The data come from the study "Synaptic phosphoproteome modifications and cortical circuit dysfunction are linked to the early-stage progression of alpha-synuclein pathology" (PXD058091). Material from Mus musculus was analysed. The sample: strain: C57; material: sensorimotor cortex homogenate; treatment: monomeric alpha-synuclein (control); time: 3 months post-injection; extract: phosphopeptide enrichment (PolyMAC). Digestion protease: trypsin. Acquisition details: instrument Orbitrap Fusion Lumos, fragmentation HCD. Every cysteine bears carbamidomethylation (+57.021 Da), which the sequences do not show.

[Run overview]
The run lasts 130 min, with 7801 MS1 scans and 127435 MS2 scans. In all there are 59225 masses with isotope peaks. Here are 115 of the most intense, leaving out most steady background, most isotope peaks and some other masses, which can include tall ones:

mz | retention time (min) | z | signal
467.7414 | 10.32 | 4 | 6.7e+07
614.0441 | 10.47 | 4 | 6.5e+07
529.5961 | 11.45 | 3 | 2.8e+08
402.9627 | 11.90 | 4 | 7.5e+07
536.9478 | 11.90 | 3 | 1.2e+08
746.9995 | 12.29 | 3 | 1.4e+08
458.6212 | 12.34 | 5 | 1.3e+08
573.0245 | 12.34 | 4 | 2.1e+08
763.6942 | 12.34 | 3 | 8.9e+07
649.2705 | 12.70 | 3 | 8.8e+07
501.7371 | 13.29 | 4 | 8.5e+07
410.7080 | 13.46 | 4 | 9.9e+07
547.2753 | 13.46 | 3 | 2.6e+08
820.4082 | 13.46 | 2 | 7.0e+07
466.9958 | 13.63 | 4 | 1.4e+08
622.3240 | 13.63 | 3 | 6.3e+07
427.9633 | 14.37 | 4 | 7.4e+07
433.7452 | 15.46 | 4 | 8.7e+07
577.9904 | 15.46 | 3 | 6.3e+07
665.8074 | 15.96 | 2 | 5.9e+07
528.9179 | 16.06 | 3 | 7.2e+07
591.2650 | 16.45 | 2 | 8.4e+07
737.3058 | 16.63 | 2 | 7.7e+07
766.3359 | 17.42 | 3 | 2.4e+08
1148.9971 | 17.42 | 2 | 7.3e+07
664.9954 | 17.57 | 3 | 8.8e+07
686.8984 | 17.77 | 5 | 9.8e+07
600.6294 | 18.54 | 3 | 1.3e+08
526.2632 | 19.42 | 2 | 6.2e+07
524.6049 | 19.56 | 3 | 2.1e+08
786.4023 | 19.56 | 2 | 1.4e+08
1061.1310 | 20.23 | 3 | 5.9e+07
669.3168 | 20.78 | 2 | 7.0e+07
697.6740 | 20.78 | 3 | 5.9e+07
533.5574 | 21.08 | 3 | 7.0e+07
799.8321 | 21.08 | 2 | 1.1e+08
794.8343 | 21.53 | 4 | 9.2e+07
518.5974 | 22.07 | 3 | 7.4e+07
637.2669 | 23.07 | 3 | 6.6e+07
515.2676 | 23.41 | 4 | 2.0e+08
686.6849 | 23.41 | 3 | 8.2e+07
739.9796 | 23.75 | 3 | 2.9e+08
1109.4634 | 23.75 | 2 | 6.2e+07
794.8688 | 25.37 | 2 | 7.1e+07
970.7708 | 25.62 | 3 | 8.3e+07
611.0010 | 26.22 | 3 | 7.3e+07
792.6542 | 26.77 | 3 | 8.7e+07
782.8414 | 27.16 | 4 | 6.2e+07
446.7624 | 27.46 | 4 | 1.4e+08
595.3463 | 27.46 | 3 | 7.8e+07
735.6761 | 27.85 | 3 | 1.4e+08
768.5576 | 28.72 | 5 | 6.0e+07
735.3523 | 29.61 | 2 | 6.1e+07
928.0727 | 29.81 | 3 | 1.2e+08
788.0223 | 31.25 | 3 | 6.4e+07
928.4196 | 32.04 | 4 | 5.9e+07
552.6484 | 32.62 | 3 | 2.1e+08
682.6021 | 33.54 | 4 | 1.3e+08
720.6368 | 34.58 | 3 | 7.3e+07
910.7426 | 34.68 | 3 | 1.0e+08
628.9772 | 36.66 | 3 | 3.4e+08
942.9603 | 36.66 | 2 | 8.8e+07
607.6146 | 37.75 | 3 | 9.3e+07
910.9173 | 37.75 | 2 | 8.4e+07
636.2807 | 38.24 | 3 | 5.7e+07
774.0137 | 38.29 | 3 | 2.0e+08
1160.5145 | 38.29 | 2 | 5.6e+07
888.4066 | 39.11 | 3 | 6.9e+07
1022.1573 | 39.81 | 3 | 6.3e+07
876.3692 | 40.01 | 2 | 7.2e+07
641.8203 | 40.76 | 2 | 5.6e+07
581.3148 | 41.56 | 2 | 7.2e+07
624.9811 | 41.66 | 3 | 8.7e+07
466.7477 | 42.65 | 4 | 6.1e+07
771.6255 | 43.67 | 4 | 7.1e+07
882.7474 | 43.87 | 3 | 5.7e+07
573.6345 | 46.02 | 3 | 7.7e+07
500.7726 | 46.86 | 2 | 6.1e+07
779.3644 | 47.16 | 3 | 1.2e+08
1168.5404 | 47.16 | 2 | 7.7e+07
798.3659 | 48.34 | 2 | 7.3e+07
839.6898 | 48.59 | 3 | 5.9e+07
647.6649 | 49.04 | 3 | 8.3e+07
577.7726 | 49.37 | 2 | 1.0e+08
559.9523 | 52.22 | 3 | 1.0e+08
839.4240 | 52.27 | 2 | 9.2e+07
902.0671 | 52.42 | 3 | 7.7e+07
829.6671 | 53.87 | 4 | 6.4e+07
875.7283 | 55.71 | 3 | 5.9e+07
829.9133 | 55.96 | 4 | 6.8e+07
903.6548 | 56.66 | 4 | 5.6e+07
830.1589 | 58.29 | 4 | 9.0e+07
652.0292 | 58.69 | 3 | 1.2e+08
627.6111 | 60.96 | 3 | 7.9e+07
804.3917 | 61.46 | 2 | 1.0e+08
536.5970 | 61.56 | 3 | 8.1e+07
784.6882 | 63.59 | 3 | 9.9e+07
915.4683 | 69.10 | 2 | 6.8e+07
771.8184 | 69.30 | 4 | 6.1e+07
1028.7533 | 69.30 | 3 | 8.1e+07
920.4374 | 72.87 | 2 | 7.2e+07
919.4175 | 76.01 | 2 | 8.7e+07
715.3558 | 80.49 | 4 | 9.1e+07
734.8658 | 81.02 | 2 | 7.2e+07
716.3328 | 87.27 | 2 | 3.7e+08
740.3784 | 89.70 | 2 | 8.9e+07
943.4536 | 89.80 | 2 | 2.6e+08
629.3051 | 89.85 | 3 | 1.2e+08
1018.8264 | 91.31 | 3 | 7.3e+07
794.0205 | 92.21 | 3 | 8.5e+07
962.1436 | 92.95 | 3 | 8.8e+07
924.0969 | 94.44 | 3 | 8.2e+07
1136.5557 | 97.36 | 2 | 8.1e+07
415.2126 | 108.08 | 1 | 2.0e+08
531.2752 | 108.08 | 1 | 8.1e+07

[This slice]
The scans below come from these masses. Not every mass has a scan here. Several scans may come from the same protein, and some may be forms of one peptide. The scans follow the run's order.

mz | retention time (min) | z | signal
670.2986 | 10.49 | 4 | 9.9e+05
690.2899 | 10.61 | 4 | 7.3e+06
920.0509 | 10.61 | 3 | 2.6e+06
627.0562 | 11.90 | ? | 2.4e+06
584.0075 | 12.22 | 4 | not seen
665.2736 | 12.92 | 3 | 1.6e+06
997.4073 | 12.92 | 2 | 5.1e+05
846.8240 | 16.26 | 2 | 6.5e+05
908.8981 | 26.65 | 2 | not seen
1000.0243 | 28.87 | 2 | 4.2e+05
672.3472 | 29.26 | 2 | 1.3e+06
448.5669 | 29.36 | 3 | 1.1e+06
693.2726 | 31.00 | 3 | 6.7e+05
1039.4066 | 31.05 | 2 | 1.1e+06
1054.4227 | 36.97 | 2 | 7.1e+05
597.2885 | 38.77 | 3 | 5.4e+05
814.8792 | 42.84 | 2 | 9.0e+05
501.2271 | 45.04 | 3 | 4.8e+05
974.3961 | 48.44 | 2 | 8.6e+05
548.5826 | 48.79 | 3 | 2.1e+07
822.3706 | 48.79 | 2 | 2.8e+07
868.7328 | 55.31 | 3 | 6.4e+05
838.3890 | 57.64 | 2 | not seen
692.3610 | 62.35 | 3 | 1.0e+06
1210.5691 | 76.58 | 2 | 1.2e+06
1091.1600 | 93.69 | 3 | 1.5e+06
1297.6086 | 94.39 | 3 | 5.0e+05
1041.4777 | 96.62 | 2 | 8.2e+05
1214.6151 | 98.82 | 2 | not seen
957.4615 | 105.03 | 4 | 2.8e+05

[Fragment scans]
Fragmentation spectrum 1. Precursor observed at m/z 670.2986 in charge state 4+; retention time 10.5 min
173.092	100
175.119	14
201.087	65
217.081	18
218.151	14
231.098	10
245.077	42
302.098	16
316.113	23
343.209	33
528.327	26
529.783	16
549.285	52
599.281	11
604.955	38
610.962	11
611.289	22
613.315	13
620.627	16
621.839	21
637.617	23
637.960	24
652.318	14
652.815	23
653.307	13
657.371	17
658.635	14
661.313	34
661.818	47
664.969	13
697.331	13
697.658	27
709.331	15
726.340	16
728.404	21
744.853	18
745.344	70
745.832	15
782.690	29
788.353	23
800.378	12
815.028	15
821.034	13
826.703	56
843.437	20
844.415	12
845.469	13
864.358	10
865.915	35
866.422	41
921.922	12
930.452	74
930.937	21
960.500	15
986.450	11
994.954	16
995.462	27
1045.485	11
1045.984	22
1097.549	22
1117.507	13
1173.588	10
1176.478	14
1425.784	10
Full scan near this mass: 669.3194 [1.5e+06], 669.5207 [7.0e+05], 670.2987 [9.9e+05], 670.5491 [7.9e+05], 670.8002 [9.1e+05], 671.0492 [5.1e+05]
Call: AEDEGSTEEGGKADEDKSDAEGKPAR
Estimated confidence: almost certain, 99%
From: Transcription elongation factor A protein-like 5 (Tceal5, Q8CCT4)
Fragment matches: 173.092: a2, 930.452: y9, 745.344: y22 3+, 201.087: b2, 826.703: y24 3+, 245.077: ED internal, 866.422: y17 2+ iso1, 865.915: y17 2+, 343.209: y3, 995.462: y19 2+ iso1, 528.327: y5, 788.353: y23 3+, 316.113: b3, 1045.984: y20 2+ iso1, 728.404: y7, 843.437: y8, 744.853: y14 2+, 217.081: ED-CO internal, 657.371: y6, 620.627: y18 3+, 994.954: y19 2+, 726.340: y21 3+, 529.783: y10 2+, 302.098: DEG internal, 709.331: y13 2+, 175.119: y1, 697.331: y20 3+, 1117.507: y22 2+, 921.922: y18-NH3 2+, 800.378: y15-NH3 2+, 986.450: y19-NH3 2+, 1045.485: y20 2+, 231.098: TE internal, 1173.588: y11

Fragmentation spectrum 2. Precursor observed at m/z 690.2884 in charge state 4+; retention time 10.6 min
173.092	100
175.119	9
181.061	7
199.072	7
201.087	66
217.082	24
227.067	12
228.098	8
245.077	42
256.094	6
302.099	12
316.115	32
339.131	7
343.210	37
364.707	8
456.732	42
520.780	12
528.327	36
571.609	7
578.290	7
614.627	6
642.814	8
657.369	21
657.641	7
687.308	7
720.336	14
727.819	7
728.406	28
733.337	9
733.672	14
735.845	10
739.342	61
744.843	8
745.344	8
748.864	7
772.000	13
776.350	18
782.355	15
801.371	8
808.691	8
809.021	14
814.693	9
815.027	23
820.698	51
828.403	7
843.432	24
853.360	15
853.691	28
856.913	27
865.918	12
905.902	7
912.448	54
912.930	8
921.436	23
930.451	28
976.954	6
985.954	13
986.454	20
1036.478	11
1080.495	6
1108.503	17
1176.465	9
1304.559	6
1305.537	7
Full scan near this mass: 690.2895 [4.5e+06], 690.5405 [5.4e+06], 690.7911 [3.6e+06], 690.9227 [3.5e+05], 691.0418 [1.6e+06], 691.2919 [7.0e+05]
Against scan 1, this peptide measures about 79.96 Da heavier. Recurring here: that scan's b2, b3, y1, y3, y5, y6, y7 and y8. Shifted by that mass, divided by the ion's charge: scan 1's y17 2+ to 905.902, y22 3+ to 772.000, y24 3+ to 853.360.
Call: AEDEGSTEEGGKADEDKS(+79.97)DAEGKPAR
Estimated confidence: almost certain, 99%
From: Transcription elongation factor A protein-like 5 (Tceal5, Q8CCT4)
Fragment matches: 173.092: a2, 201.087: b2, 912.448: y9-H3PO4, 456.732: y9-H3PO4 2+, 245.077: ED internal, 343.210: y3, 528.327: y5, 316.115: b3, 853.691: y24 3+ iso1, 728.406: y7, 856.913: y17-H3PO4 2+, 217.082: ED-CO internal, 843.432: y8, 921.436: y18-H3PO4 2+, 657.369: y6, 986.454: y19-H3PO4 2+ iso1, 1108.503: y22-H3PO4 2+, 853.360: y24 3+, 985.954: y19-H3PO4 2+, 772.000: y22 3+, 302.099: DEG internal, 520.780: y10-H3PO4 2+, 227.067: ED-H2O internal, 1036.478: y20-H3PO4 2+, 735.845: y14-H3PO4 2+, 175.119: y1, 364.707: y7 2+, 642.814: y12-H3PO4 2+, 578.290: y11-H3PO4 2+, 905.902: y17 2+, 828.403: y16-H3PO4 2+

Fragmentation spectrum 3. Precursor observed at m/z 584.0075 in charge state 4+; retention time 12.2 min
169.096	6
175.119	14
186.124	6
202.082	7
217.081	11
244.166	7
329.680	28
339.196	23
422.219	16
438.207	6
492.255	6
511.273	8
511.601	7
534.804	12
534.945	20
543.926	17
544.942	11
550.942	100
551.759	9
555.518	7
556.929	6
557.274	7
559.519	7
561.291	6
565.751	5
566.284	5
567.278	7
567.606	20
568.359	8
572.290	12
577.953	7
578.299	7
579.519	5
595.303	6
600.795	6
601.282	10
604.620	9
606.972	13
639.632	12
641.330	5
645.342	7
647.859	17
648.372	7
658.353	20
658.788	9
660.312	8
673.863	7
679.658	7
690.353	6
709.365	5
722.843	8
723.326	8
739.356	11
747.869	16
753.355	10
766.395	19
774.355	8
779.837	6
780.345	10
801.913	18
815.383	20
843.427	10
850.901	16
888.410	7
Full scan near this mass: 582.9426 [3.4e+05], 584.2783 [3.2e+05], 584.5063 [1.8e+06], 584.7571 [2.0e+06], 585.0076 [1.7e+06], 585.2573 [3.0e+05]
Call: RPRPST(+79.97)PAEEDEDDPEREK
Estimated confidence: more likely than not, 65%
Close rivals: RPRPS(+79.97)TPAEEDEDDPEREK - less likely, 25%
Too few site-determining ions to place the modification firmly.
From: Histone-lysine N-methyltransferase SETD1A (Setd1a, E9PYH6)
Fragment matches (top candidate): 329.680: y5 2+, 339.196: b6-H3PO4 2+, 658.353: y5, 601.282: b10 2+, 780.345: y13 2+ iso1, 658.788: b11 2+, 888.410: y7, 559.519: precursor-H3PO4 4+, 779.837: y13 2+, 561.291: y4, 641.330: y5-NH3

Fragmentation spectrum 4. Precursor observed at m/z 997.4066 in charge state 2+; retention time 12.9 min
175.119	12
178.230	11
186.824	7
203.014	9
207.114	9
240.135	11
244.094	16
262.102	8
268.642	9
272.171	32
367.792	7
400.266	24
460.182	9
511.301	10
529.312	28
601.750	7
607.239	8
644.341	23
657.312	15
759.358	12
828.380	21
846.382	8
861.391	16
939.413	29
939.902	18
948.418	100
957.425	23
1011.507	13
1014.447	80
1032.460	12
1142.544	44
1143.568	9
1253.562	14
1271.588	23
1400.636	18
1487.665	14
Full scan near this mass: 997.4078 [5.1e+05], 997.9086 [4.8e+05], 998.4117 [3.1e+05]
Call: SSSFSEEKGES(+79.97)DDEKPR
Estimated confidence: almost certain, 99%
From: Apoptotic chromatin condensation inducer in the nucleus (Acin1, Q9JIX8)
Fragment matches: 948.418: precursor-H3PO4 2+, 1014.447: y9-H3PO4, 1142.544: y10-H3PO4, 272.171: y2, 939.413: b9, 529.312: y4, 400.266: y3, 644.341: y5, 957.425: y8-H3PO4, 1271.588: y11-H3PO4, 828.380: y7-H3PO4, 1400.636: y12-H3PO4, 244.094: b3-H2O, 861.391: y15-H3PO4 2+, 1487.665: y13-H3PO4, 175.119: y1, 759.358: y6, 511.301: y4-H2O, 607.239: b6-H2O, 262.102: b3

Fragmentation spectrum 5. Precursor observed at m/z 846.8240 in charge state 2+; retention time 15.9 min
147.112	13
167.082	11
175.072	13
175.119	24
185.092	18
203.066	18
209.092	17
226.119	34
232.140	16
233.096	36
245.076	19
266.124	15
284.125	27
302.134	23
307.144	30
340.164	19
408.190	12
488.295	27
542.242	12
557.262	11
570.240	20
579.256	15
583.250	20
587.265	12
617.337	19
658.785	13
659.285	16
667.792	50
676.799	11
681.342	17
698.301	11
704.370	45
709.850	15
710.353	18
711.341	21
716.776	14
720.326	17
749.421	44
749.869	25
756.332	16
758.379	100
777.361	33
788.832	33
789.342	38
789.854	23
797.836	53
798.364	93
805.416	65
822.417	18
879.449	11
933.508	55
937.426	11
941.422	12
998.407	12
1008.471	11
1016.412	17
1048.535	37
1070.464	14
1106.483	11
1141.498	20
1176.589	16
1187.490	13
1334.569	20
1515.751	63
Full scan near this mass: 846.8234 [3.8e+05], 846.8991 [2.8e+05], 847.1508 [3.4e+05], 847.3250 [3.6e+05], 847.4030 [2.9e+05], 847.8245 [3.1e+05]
Call: EMPMCRQT(+79.97)GNTCK
Estimated confidence: almost certain, 99%
From: Synaptophysin (Syp, Q62277)
Fragment matches: 797.836: precursor-H3PO4 2+, 667.792: y11-H3PO4 2+, 233.096: a2, 307.144: y2, 1334.569: y11-H3PO4, 1016.412: b8-H3PO4, 579.256: y5, 716.776: y11 2+, 147.112: y1, 1187.490: b10-H3PO4, 408.190: y3, 1106.483: y9-H3PO4

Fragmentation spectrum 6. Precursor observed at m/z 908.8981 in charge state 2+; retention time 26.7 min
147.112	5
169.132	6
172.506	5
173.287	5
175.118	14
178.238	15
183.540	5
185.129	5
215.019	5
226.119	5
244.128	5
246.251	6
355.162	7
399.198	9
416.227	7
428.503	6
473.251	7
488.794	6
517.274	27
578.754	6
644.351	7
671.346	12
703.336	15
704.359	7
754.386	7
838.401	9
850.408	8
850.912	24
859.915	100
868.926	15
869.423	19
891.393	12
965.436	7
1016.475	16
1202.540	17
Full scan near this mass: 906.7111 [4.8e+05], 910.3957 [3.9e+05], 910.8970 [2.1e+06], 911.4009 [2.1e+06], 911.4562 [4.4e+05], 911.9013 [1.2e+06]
Call: ALSRQDT(+79.97)FDADTPGSR
Estimated confidence: highly likely, 90%
From: Voltage-dependent L-type calcium channel subunit beta-1 (Cacnb1, Q8R3Z5)
Fragment matches: 859.915: precursor-H3PO4 2+, 517.274: y5, 1202.540: b11-H3PO4, 1016.475: b9-H3PO4, 703.336: y7, 175.118: y1, 671.346: b6, 399.198: y4-NH3, 754.386: b7-H3PO4, 965.436: y9, 416.227: y4, 185.129: b2

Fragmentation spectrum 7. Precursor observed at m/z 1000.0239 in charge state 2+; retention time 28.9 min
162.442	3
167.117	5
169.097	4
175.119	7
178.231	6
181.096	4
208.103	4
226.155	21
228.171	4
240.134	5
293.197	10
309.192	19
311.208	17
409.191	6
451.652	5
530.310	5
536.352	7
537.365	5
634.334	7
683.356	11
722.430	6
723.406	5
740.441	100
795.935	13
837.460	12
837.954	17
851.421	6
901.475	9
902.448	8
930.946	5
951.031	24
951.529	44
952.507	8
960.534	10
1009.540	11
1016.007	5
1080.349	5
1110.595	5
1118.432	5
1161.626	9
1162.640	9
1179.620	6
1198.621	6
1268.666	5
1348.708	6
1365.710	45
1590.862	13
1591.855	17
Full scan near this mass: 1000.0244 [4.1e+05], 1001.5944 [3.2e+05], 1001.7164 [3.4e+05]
Call: KVT(+79.97)PKPASTGPDPLVQQR
Estimated confidence: almost certain, 99%
From: Cyclin-dependent kinase 5 activator 2 (Cdk5r2, O35926)
Fragment matches: 740.441: y6, 1365.710: y13, 951.529: precursor-H3PO4 2+ iso1, 951.031: precursor-H3PO4 2+, 226.155: PK internal, 311.208: b3-H3PO4, 1591.855: y15 iso1, 795.935: y15 2+, 1590.862: y15, 837.460: y7-H2O, 683.356: y13 2+, 1009.540: y9, 1161.626: b12-H3PO4, 952.507: y8, 536.352: b5-H3PO4, 634.334: b5, 175.119: y1, 409.191: b3, 1179.620: y11-H2O, 1348.708: y13-NH3, 1110.595: y10, 530.310: y4, 723.406: y6-NH3, 1268.666: y12, 228.171: b2, 169.097: PA internal

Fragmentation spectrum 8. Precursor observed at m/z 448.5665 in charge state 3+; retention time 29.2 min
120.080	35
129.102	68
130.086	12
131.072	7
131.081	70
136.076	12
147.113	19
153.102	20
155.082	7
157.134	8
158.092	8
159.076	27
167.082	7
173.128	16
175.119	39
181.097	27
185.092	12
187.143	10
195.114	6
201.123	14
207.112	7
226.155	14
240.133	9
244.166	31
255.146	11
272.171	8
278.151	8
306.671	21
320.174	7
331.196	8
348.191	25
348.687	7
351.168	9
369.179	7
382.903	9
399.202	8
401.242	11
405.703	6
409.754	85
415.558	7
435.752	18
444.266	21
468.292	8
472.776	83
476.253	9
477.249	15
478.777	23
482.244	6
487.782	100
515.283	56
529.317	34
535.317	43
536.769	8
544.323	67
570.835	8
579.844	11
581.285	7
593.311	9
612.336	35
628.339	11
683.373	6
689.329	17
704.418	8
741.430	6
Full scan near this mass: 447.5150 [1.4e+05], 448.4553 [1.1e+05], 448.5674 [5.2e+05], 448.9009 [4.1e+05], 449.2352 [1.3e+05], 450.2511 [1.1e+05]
Call: SAISS(+79.97)PPRPVPR
Estimated confidence: highly likely, 95%
From: Dendrin (Ddn, Q80TS7)
Fragment matches: 409.754: y7 2+, 131.081: a2, 544.323: y10-H3PO4 2+, 175.119: y1, 244.166: a3, 159.076: b2, 444.266: y8-H3PO4 2+, 401.242: y7-NH3 2+, 579.844: y11-H3PO4 2+, 255.146: y2-NH3, 593.311: y10 2+, 272.171: y2, 704.418: y6-NH3, 536.769: b10 2+, 468.292: y4, 158.092: y1-NH3

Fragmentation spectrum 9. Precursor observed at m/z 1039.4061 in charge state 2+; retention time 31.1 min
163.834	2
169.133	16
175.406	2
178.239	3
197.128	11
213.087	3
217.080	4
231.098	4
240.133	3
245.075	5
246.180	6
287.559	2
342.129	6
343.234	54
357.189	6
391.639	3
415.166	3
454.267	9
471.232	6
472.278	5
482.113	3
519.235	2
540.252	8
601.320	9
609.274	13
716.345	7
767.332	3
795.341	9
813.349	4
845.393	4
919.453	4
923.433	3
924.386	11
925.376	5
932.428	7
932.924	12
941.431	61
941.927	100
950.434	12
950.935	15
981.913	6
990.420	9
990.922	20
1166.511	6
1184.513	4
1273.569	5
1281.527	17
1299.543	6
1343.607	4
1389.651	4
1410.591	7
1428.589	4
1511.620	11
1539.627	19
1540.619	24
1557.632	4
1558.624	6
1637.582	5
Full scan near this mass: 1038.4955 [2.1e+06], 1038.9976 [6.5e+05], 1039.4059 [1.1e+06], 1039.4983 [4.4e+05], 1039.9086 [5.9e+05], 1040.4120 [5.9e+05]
Call: AERGGS(+79.97)S(+79.97)GEELEDEEPVK
Estimated confidence: almost certain, 99%
From: Hepatoma-derived growth factor-related protein 2 (Hdgfl2, Q3UMU9)
Fragment matches: 343.234: y3, 990.922: precursor-H3PO4 2+ iso1, 601.320: y5, 454.267: y4-H2O, 990.420: precursor-H3PO4 2+, 540.252: b6-H3PO4, 716.345: y6, 357.189: b3, 246.180: y2, 471.232: b5, 472.278: y4, 1273.569: y11, 1637.582: b15-H3PO4, 845.393: y7

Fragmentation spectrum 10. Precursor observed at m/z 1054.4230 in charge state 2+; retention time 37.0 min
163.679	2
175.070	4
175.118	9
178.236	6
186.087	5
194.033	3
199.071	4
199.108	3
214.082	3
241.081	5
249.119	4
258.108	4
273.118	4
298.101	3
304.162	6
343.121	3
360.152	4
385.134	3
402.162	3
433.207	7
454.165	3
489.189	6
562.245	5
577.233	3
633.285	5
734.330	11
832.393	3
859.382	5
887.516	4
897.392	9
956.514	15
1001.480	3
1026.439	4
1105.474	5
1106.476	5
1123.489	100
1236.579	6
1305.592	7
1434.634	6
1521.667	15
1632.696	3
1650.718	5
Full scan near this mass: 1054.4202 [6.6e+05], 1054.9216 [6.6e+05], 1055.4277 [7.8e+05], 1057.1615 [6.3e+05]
Call: SSGQESES(+79.97)IPEYTAEEER
Estimated confidence: highly likely, 95%
Close rivals: SSGQES(+79.97)ESIPEYTAEEER - less likely, 5%
Too few site-determining ions to place the modification firmly.
From: Protein prune homolog 2 (Prune2, Q52KR3)
Fragment matches (top candidate): 1123.489: y9, 1521.667: y13-H3PO4, 734.330: y6, 175.118: y1, 897.392: y7, 1305.592: y11-H3PO4, 433.207: y3, 1434.634: y12-H3PO4, 1236.579: y10, 304.162: y2, 489.189: b5, 186.087: GQ internal, 1106.476: y9-NH3, 1105.474: y9-H2O, 1650.718: y14-H3PO4, 562.245: y4, 633.285: y5, 258.108: QE internal, 1026.439: y8, 360.152: b4, 175.070: b2, 273.118: SGQ internal, 402.162: SGQE internal, 343.121: b4-NH3, 214.082: b3-H2O

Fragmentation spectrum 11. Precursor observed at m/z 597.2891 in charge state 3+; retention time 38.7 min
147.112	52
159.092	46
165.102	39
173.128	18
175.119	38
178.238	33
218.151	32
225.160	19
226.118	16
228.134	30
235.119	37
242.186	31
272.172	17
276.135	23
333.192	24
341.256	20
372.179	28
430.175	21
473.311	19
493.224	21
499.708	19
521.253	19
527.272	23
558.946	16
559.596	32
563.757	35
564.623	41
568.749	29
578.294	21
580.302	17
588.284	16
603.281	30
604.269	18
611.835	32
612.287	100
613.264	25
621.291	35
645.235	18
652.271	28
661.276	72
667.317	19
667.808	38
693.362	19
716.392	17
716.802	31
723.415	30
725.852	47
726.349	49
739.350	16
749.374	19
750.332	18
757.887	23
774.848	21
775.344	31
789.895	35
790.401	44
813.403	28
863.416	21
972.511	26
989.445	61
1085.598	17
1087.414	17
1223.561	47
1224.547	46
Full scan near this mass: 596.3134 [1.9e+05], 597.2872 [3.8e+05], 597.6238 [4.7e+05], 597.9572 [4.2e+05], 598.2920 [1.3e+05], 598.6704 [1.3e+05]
Call: LKVQPHGS(+79.97)LEQCWK
Estimated confidence: almost certain, 99%
From: Histamine H3 receptor (Hrh3, P58406)
Fragment matches: 612.287: y10-H3PO4 2+, 661.276: y10 2+, 989.445: y8-H3PO4, 147.112: y1, 726.349: y12-H3PO4 2+ iso1, 725.852: y12-H3PO4 2+, 1223.561: y10-H3PO4, 159.092: immonium W, 790.401: y13-H3PO4 2+ iso1, 564.623: precursor-H3PO4 3+, 235.119: PH internal, 621.291: y4, 563.757: y9-H3PO4 2+, 789.895: y13-H3PO4 2+, 559.596: y13 3+, 716.802: y11-NH3 2+, 775.344: y12 2+ iso1, 242.186: b2, 228.134: VQ internal, 652.271: y10-H2O 2+, 333.192: y2, 863.416: y6, 493.224: y3, 774.848: y12 2+, 341.256: b3, 225.160: b2-NH3, 750.332: y5, 1087.414: y8, 226.118: QP internal
Probably co-isolated: FQEYHIQQNEALAAK, 3+, precursor 597.30. Ions: 218.151: y2, 276.135: b2, 473.311: y5, 716.392: y7, 972.511: y9, 1085.598: y10

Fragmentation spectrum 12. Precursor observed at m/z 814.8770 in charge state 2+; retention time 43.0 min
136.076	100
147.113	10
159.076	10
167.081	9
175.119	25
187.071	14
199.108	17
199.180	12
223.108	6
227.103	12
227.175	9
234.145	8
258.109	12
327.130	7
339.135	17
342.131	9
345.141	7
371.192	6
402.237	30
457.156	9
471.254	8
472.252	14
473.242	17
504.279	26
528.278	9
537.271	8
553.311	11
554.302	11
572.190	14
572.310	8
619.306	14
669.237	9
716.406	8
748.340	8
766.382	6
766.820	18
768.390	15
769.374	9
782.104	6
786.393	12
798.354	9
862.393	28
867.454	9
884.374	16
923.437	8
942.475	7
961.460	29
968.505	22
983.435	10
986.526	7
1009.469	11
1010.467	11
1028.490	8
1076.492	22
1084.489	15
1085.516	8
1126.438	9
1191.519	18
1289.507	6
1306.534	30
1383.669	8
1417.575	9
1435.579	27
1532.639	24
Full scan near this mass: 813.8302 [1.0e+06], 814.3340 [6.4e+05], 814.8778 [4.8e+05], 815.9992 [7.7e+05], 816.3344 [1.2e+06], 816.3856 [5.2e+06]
Call: ADASSLTVDVTS(+79.97)PASK
Estimated confidence: highly likely, 95%
From: Golgi reassembly-stacking protein 2 (Gorasp2, Q99JX3)
Fragment matches: 402.237: y4, 884.374: y8, 1084.489: y10, 187.071: b2, 786.393: y8-H3PO4, 258.109: b3, 159.076: a2, 147.113: y1, 983.435: y9, 471.254: y5-H3PO4, 572.310: y6-H3PO4, 234.145: y2, 327.130: b4-H2O, 986.526: y10-H3PO4, 345.141: b4

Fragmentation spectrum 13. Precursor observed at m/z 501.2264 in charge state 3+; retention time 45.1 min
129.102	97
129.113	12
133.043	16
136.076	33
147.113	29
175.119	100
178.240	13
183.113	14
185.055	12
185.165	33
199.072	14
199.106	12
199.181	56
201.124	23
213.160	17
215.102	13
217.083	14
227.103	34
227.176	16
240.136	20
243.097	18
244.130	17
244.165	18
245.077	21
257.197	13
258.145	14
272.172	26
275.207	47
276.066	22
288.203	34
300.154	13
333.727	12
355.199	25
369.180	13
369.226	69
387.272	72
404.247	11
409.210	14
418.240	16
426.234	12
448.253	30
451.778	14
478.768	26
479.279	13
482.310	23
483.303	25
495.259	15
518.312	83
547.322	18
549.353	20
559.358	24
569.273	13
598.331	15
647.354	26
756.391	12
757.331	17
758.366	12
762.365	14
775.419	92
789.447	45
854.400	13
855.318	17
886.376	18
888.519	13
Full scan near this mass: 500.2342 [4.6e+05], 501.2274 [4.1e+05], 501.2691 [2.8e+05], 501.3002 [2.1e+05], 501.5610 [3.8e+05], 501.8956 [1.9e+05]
Call: KDSIS(+79.97)EDEMVLR
Estimated confidence: more likely than not, 65%
Close rivals: KDS(+79.97)ISEDEMVLR - less likely, 35%
Too few site-determining ions to place the modification firmly.
From: WD and tetratricopeptide repeats protein 1 (Wdtc1, Q80ZK9)
Fragment matches (top candidate): 175.119: y1, 518.312: y4, 387.272: y3, 288.203: y2, 227.103: b2-NH3, 647.354: y5, 886.376: b8-H3PO4, 244.130: b2, 757.331: b7-H3PO4, 855.318: b7, 129.113: immonium R, 426.234: b4-H2O

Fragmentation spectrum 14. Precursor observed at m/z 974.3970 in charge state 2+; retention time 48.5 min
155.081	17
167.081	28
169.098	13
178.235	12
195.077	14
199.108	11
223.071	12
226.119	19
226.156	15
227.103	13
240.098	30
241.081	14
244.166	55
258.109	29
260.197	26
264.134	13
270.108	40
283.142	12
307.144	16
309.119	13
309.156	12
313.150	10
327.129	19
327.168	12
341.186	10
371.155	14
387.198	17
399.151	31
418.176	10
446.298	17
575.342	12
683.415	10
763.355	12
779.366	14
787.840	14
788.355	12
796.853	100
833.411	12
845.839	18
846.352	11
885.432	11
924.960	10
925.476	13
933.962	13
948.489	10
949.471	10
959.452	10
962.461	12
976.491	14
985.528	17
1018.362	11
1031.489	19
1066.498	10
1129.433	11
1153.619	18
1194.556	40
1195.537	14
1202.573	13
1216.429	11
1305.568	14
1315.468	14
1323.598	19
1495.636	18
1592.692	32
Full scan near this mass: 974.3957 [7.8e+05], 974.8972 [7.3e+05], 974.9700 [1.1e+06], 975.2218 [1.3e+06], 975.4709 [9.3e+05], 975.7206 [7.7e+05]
Call: EQPGDEYS(+79.97)EEEESVLK
Estimated confidence: almost certain, 99%
From: Serine/threonine-protein kinase Nek1 (Nek1, P51954)
Fragment matches: 796.853: y14-H3PO4 2+, 270.108: PGD internal, 1194.556: y10-H3PO4, 1592.692: y14-H3PO4, 399.151: PGDE internal, 240.098: b2-H2O, 258.109: b2, 260.197: y2, 1323.598: y11-H3PO4, 1031.489: y9-H3PO4, 1495.636: y13-H3PO4, 845.839: y14 2+, 446.298: y4, 241.081: b2-NH3, 833.411: y7, 283.142: QPG internal, 962.461: y8, 327.168: a3, 575.342: y5

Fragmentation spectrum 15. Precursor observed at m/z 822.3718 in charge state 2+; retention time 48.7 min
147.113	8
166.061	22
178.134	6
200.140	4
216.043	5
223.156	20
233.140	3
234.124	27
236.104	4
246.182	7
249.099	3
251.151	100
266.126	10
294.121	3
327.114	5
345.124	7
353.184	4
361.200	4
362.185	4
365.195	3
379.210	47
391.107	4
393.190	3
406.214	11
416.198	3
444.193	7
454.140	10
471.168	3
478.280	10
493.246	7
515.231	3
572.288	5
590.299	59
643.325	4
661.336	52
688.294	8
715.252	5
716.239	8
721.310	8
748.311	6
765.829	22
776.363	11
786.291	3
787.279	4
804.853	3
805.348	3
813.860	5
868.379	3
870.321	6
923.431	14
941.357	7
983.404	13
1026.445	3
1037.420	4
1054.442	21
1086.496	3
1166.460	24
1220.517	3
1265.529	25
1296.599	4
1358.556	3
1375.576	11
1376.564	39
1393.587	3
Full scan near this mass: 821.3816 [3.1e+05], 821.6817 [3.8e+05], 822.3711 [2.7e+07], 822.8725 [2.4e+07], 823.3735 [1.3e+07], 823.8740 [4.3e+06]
Call: LHQVY(+79.97)FDAPSCVK
Estimated confidence: almost certain, 99%
From: Synaptophysin (Syp, Q62277)
Fragment matches: 251.151: b2, 590.299: y5, 661.336: y6, 379.210: b3, 1376.564: y11-NH3, 1265.529: y10, 1166.460: y9, 765.829: y12 2+, 1054.442: b8, 223.156: a2, 923.431: y8, 983.404: b7, 776.363: y7, 1375.576: y11-H2O, 406.214: y3, 478.280: b4, 266.126: HQ internal, 721.310: b5, 147.113: y1, 688.294: y11-H2O 2+, 345.124: PSC internal, 444.193: PSCV internal, 246.182: y2, 493.246: y4, 327.114: PSC-H2O internal, 216.043: immonium Y(ph), 813.860: precursor-NH3 2+, 572.288: y5-H2O, 391.107: Y(+79.97)F internal, 643.325: y6-H2O, 1037.420: b8-NH3, 362.185: b3-NH3, 361.200: b3-H2O, 868.379: b6, 1393.587: y11, 365.195: HQV internal, 1220.517: b10-H2O, 471.168: QVY(+79.97) internal, 233.140: b2-H2O, 1026.445: a8

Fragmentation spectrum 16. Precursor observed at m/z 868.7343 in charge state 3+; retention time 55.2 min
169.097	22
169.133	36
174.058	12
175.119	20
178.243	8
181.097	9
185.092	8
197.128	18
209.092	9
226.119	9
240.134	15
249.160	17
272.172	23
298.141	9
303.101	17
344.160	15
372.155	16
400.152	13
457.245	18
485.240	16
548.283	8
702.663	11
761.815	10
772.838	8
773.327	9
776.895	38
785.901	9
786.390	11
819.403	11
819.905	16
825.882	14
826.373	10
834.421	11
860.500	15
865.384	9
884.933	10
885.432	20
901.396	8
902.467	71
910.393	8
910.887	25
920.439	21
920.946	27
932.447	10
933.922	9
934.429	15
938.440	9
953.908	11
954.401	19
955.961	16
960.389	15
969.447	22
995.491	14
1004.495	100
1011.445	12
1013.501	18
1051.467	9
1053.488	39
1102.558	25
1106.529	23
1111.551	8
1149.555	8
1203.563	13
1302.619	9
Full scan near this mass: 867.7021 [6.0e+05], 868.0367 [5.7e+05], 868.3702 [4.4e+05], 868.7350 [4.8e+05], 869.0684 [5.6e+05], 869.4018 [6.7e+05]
Call: (+42.01)-MEPVPAATDGGERPAT(+79.97)PSGLSASQR
Estimated confidence: almost certain, 99%
From: Guided entry of tail-anchored proteins factor CAMLG (Camlg, P49070)
Fragment matches: 1004.495: y21-H3PO4 2+, 902.467: y9, 1053.488: y21 2+, 776.895: y16-H3PO4 2+, 169.133: PV-CO internal, 1102.558: y23-H3PO4 2+, 169.097: PA internal, 969.447: y19 2+, 175.119: y1, 885.432: y9-NH3, 197.128: PV internal, 303.101: b2, 955.961: y20-H3PO4 2+, 372.155: a3, 240.134: PAA internal, 934.429: y18 2+ iso1, 825.882: y16 2+, 400.152: b3, 1011.445: b10, 174.058: b1, 884.933: y18-H3PO4 2+, 933.922: y18 2+, 548.283: y5, 185.092: PS internal

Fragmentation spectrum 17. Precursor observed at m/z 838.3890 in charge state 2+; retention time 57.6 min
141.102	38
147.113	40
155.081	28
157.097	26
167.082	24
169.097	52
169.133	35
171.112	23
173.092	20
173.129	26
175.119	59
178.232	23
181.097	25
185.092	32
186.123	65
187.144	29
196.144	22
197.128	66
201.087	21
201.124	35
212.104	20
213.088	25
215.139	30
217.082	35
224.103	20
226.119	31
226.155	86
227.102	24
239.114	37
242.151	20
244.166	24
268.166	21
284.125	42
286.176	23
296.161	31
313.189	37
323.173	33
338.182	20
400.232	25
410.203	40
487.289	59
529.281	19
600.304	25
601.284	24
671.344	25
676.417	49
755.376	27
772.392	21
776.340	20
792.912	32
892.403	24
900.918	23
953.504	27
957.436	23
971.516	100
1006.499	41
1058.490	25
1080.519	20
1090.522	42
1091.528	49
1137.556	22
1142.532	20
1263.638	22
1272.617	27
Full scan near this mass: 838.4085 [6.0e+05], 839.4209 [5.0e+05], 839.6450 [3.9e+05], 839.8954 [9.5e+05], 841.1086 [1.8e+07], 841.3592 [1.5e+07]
Call: unassigned

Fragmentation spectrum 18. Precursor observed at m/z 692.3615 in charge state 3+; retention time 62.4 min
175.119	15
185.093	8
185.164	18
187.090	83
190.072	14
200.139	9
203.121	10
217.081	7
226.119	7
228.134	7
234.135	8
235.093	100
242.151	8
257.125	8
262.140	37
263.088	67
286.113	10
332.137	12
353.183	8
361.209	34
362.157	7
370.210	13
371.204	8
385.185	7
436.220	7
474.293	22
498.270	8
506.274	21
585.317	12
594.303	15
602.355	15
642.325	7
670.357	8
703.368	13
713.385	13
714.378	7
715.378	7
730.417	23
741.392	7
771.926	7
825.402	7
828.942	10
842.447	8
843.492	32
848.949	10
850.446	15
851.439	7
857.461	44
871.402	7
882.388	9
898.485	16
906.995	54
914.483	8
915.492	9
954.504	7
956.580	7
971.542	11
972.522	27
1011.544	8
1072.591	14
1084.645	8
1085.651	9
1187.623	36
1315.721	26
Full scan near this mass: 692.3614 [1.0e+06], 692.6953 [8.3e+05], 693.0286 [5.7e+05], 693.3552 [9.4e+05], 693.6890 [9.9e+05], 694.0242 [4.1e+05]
Call: MMVGNNLKDTQLQQIVDK
Estimated confidence: almost certain, 99%
From: Calcineurin subunit B type 1 (Ppp3r1, Q63810)
Fragment matches: 235.093: a2, 263.088: b2, 906.995: y16 2+, 857.461: y15 2+, 262.140: y2, 1187.623: y10, 361.209: y3, 843.492: y7, 972.522: y17 2+, 1315.721: y11, 730.417: y6, 474.293: y4, 898.485: y16-NH3 2+, 602.355: y5, 1072.591: y9, 713.385: y6-NH3, 370.210: QLQ internal, 585.317: y5-NH3, 971.542: y8, 828.942: y14 2+, 286.113: GNN internal, 848.949: y15-NH3 2+, 200.139: NL-CO internal, 242.151: QL internal, 257.125: QQ internal, 498.270: QLQQ internal, 217.081: DT internal, 385.185: VGNN internal, 228.134: NL internal, 362.157: b3, 771.926: y13 2+

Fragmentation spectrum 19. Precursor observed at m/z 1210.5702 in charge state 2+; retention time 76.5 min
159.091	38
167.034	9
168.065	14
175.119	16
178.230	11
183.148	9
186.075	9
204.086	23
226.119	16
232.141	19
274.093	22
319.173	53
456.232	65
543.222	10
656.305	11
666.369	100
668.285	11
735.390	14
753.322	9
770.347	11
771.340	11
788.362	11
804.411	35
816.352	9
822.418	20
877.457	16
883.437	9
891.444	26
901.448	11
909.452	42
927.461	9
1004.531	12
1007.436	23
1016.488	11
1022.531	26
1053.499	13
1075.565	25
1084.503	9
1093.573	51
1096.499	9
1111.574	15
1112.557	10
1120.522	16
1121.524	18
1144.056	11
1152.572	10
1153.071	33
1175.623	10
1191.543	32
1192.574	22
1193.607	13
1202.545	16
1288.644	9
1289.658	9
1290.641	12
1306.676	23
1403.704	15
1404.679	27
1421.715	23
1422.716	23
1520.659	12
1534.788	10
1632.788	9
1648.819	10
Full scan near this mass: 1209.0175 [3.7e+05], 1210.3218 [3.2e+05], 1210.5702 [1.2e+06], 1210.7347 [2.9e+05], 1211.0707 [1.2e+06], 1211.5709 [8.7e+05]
Call: LSWGTENLDNVALSSS(+79.97)PIHSGR
Estimated confidence: almost certain, 98%
From: Ankyrin 2, brain (Ank2, A0A1D5RLB2)
Fragment matches: 666.369: y6, 456.232: y4, 319.173: y3, 1093.573: y11-H3PO4, 909.452: y9-H3PO4, 159.091: immonium W, 1191.543: y11, 1404.679: y13, 1022.531: y10-H3PO4, 1007.436: y9, 1422.716: y14-H3PO4 iso1, 1421.715: y14-H3PO4, 1306.676: y13-H3PO4, 822.418: y8-H3PO4, 232.141: y2, 1121.524: y10 iso1, 1120.522: y10, 175.119: y1, 735.390: y7-H3PO4, 1290.641: y12, 770.347: b7-H2O, 771.340: b7-NH3, 901.448: b8, 788.362: b7, 1016.488: b9, 656.305: b6-H2O, 1648.819: y16-H3PO4, 1534.788: y15-H3PO4, 816.352: y7-NH3, 1632.788: y15, 883.437: b8-H2O

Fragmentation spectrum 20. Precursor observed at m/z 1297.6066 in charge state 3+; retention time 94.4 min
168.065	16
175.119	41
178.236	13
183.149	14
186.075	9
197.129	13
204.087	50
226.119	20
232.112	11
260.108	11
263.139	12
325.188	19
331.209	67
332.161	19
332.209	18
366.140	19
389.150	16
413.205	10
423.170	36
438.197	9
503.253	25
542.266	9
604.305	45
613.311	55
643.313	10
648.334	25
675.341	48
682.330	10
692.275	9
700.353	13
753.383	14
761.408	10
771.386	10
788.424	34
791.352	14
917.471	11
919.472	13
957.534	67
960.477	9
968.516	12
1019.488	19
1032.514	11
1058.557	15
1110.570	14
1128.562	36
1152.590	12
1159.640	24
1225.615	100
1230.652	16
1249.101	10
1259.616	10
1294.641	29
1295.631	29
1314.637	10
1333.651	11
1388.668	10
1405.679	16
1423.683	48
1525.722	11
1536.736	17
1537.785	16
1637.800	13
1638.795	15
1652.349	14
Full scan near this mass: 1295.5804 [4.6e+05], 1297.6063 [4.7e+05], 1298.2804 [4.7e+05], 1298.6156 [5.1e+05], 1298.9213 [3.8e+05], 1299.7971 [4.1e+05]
Call: VYCVEGTPINFSTATSLSDLTIES(+79.97)PPNELATGDGVR
Estimated confidence: highly likely, 90%
From: Adenomatous polyposis coli protein (Apc, Q61315)
Fragment matches: 1225.615: y12, 331.209: y3, 613.311: y12 2+, 675.341: y7, 1423.683: y14-H3PO4, 604.305: y6, 175.119: y1, 1128.562: y11, 423.170: b3, 788.424: y8, 1294.641: y13-H3PO4, 503.253: y5, 1019.488: b9, 325.188: PIN internal, 389.150: CVE internal, 1638.795: y16-H3PO4 iso1, 1637.800: y16-H3PO4, 263.139: b2, 917.471: y9, 260.108: CV internal, 232.112: CV-CO internal, 438.197: PPNE internal

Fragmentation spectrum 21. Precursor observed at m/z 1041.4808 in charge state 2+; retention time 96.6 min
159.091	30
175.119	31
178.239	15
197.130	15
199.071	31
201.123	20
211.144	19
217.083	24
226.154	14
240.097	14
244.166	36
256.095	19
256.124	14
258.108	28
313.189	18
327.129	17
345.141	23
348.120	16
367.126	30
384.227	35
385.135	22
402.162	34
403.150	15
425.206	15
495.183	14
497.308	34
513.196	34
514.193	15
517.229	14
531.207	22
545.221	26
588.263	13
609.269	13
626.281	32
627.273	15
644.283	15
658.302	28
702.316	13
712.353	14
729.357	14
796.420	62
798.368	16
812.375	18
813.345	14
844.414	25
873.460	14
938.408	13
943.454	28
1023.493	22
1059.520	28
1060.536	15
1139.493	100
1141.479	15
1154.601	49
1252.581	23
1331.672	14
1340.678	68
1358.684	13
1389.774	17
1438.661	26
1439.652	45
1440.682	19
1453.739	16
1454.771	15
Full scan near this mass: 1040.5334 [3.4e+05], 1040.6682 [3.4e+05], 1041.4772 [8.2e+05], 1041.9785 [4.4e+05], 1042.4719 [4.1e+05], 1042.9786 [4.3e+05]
Call: EGSEQIWLPTCWLAS(+79.97)PK
Estimated confidence: almost certain, 99%
From: Dendrin (Ddn, Q80TS7)
Fragment matches: 1139.493: y9, 1340.678: y11-H3PO4, 1154.601: y10-H3PO4, 1439.652: y11 iso1, 244.166: y2, 384.227: y4-H3PO4, 497.308: y5-H3PO4, 513.196: b5-H2O, 402.162: GSEQ internal, 626.281: b6-H2O, 199.071: SE-H2O internal, 159.091: immonium W, 943.454: b8, 258.108: EQ internal, 658.302: PTCWL internal, 1438.661: y11, 545.221: PTCW internal, 217.083: SE internal, 1252.581: y10, 345.141: SEQ internal, 385.135: b4-H2O, 531.207: b5, 211.144: LP internal, 256.095: b3-H2O, 313.189: y3-H3PO4, 327.129: SEQ-H2O internal, 403.150: b4, 644.283: b6, 226.154: y2-H2O, 813.345: b7-NH3, 240.097: EQ-H2O internal

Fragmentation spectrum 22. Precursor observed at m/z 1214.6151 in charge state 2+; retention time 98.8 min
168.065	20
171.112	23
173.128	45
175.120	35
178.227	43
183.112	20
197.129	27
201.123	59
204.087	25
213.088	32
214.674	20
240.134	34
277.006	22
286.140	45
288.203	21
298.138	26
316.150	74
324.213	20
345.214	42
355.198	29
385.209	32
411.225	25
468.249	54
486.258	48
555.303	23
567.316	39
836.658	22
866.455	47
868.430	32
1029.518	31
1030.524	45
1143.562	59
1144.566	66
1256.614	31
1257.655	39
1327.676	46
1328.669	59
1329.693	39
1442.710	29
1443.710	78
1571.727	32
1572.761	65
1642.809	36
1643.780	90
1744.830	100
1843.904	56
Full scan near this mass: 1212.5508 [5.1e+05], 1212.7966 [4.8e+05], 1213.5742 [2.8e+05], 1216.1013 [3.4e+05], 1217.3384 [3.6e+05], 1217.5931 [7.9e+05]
Call: TVDIGVVTAEDALN(+0.98)YGFSGVMLR
Estimated confidence: highly likely, 85%
From: NADH dehydrogenase [ubiquinone] iron-sulfur protein 2, mitochondrial (Ndufs2, Q91WD5)
Fragment matches: 1744.830: y16, 1643.780: y15, 1443.710: y13, 316.150: b3, 1144.566: y10, 1572.761: y14, 1328.669: y12, 201.123: b2, 1843.904: y17, 468.249: b5-H2O, 486.258: b5, 866.455: y8, 286.140: DIG internal, 173.128: a2, 567.316: b6-H2O, 175.120: y1, 385.209: VDIG internal, 1029.518: y9, 298.138: b3-H2O, 411.225: b4-H2O, 171.112: IG internal, 288.203: y2, 183.112: b2-H2O

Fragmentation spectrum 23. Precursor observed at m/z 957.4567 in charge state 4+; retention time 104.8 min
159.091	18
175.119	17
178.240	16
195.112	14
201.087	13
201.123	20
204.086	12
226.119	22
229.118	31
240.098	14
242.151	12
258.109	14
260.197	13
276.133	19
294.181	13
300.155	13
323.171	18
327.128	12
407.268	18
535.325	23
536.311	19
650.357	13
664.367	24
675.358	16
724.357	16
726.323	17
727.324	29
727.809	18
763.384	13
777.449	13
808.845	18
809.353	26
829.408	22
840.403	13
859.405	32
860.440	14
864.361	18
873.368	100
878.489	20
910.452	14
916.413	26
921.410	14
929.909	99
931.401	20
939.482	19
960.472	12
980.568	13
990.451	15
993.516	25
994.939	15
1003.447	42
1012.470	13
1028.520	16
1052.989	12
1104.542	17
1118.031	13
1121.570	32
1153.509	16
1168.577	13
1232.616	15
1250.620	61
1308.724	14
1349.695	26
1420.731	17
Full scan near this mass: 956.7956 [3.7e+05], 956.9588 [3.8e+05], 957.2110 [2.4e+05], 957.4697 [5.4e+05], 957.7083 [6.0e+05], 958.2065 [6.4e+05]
Call: ATPPQIVN(+0.98)GNHYCGDYELFVEAVEQDTLQEFLK via the M+1 peak
Estimated confidence: more likely than not, 70%
Close rivals: ATPPQIVNGN(+0.98)HYCGDYELFVEAVEQDTLQEFLK via the M+1 peak - less likely, 15%
From: SH3 domain-binding glutamic acid-rich-like protein 3 (Sh3bgrl3, Q91VW3)
Fragment matches (top candidate): 1250.620: y10, 1121.570: y9, 727.324: b13 2+, 1349.695: y11, 993.516: b10, 664.367: y5, 535.325: PPQIV internal, 878.489: y7, 536.311: y4, 323.171: PPQ internal, 407.268: y3, 1420.731: y12, 1104.542: y9-NH3, 675.358: y11 2+, 1232.616: y10-H2O, 260.197: y2, 777.449: y6, 300.155: VEA internal, 242.151: a3

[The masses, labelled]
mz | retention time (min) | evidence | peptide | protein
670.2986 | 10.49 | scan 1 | AEDEGSTEEGGKADEDKSDAEGKPAR | Tceal5
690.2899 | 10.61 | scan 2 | AEDEGSTEEGGKADEDKS(+79.97)DAEGKPAR | Tceal5
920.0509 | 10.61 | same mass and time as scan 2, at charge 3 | AEDEGSTEEGGKADEDKS(+79.97)DAEGKPAR | Tceal5
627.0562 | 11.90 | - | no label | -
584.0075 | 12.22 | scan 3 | RPRPST(+79.97)PAEEDEDDPEREK (site uncertain) | Setd1a
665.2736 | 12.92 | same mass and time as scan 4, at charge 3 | SSSFSEEKGES(+79.97)DDEKPR | Acin1
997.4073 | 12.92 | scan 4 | SSSFSEEKGES(+79.97)DDEKPR | Acin1
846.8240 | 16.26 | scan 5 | EMPMCRQT(+79.97)GNTCK | Syp
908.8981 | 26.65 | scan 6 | ALSRQDT(+79.97)FDADTPGSR | Cacnb1
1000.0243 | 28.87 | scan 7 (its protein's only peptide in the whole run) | KVT(+79.97)PKPASTGPDPLVQQR | Cdk5r2 (rests on one peptide)
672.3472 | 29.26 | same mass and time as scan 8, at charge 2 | SAISS(+79.97)PPRPVPR | Ddn
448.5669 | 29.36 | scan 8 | SAISS(+79.97)PPRPVPR | Ddn
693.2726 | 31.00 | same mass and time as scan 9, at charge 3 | AERGGS(+79.97)S(+79.97)GEELEDEEPVK | Hdgfl2
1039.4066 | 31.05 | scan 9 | AERGGS(+79.97)S(+79.97)GEELEDEEPVK | Hdgfl2
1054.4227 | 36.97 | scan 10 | SSGQESES(+79.97)IPEYTAEEER (site uncertain) | Prune2
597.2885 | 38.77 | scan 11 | LKVQPHGS(+79.97)LEQCWK | Hrh3
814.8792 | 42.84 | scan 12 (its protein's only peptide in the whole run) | ADASSLTVDVTS(+79.97)PASK | Gorasp2 (rests on one peptide)
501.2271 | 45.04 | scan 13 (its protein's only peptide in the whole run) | KDSIS(+79.97)EDEMVLR (site uncertain) | Wdtc1 (rests on one peptide)
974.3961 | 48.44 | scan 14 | EQPGDEYS(+79.97)EEEESVLK | Nek1
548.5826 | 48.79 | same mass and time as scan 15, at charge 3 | LHQVY(+79.97)FDAPSCVK | Syp
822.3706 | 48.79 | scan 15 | LHQVY(+79.97)FDAPSCVK | Syp
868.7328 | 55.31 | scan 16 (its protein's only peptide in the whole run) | (+42.01)-MEPVPAATDGGERPAT(+79.97)PSGLSASQR | Camlg (rests on one peptide)
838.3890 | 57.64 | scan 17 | no label | -
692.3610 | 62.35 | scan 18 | MMVGNNLKDTQLQQIVDK | Ppp3r1
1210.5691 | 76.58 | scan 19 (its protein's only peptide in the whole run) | LSWGTENLDNVALSSS(+79.97)PIHSGR | Ank2 (rests on one peptide)
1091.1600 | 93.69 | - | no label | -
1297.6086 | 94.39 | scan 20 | VYCVEGTPINFSTATSLSDLTIES(+79.97)PPNELATGDGVR | Apc
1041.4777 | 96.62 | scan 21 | EGSEQIWLPTCWLAS(+79.97)PK | Ddn
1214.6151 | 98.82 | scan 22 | TVDIGVVTAEDALN(+0.98)YGFSGVMLR | Ndufs2
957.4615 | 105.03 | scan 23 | ATPPQIVN(+0.98)GNHYCGDYELFVEAVEQDTLQEFLK via the M+1 peak (uncertain) | Sh3bgrl3

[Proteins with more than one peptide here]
- Scans 5 and 15: 2 peptides of Synaptophysin (Syp, Q62277). These scans cover residues 77-89 and 180-192 of its 314 residues.
- Scans 8 and 21: 2 peptides of Dendrin (Ddn, Q80TS7). These scans cover residues 350-361 and 374-390 of its 710 residues.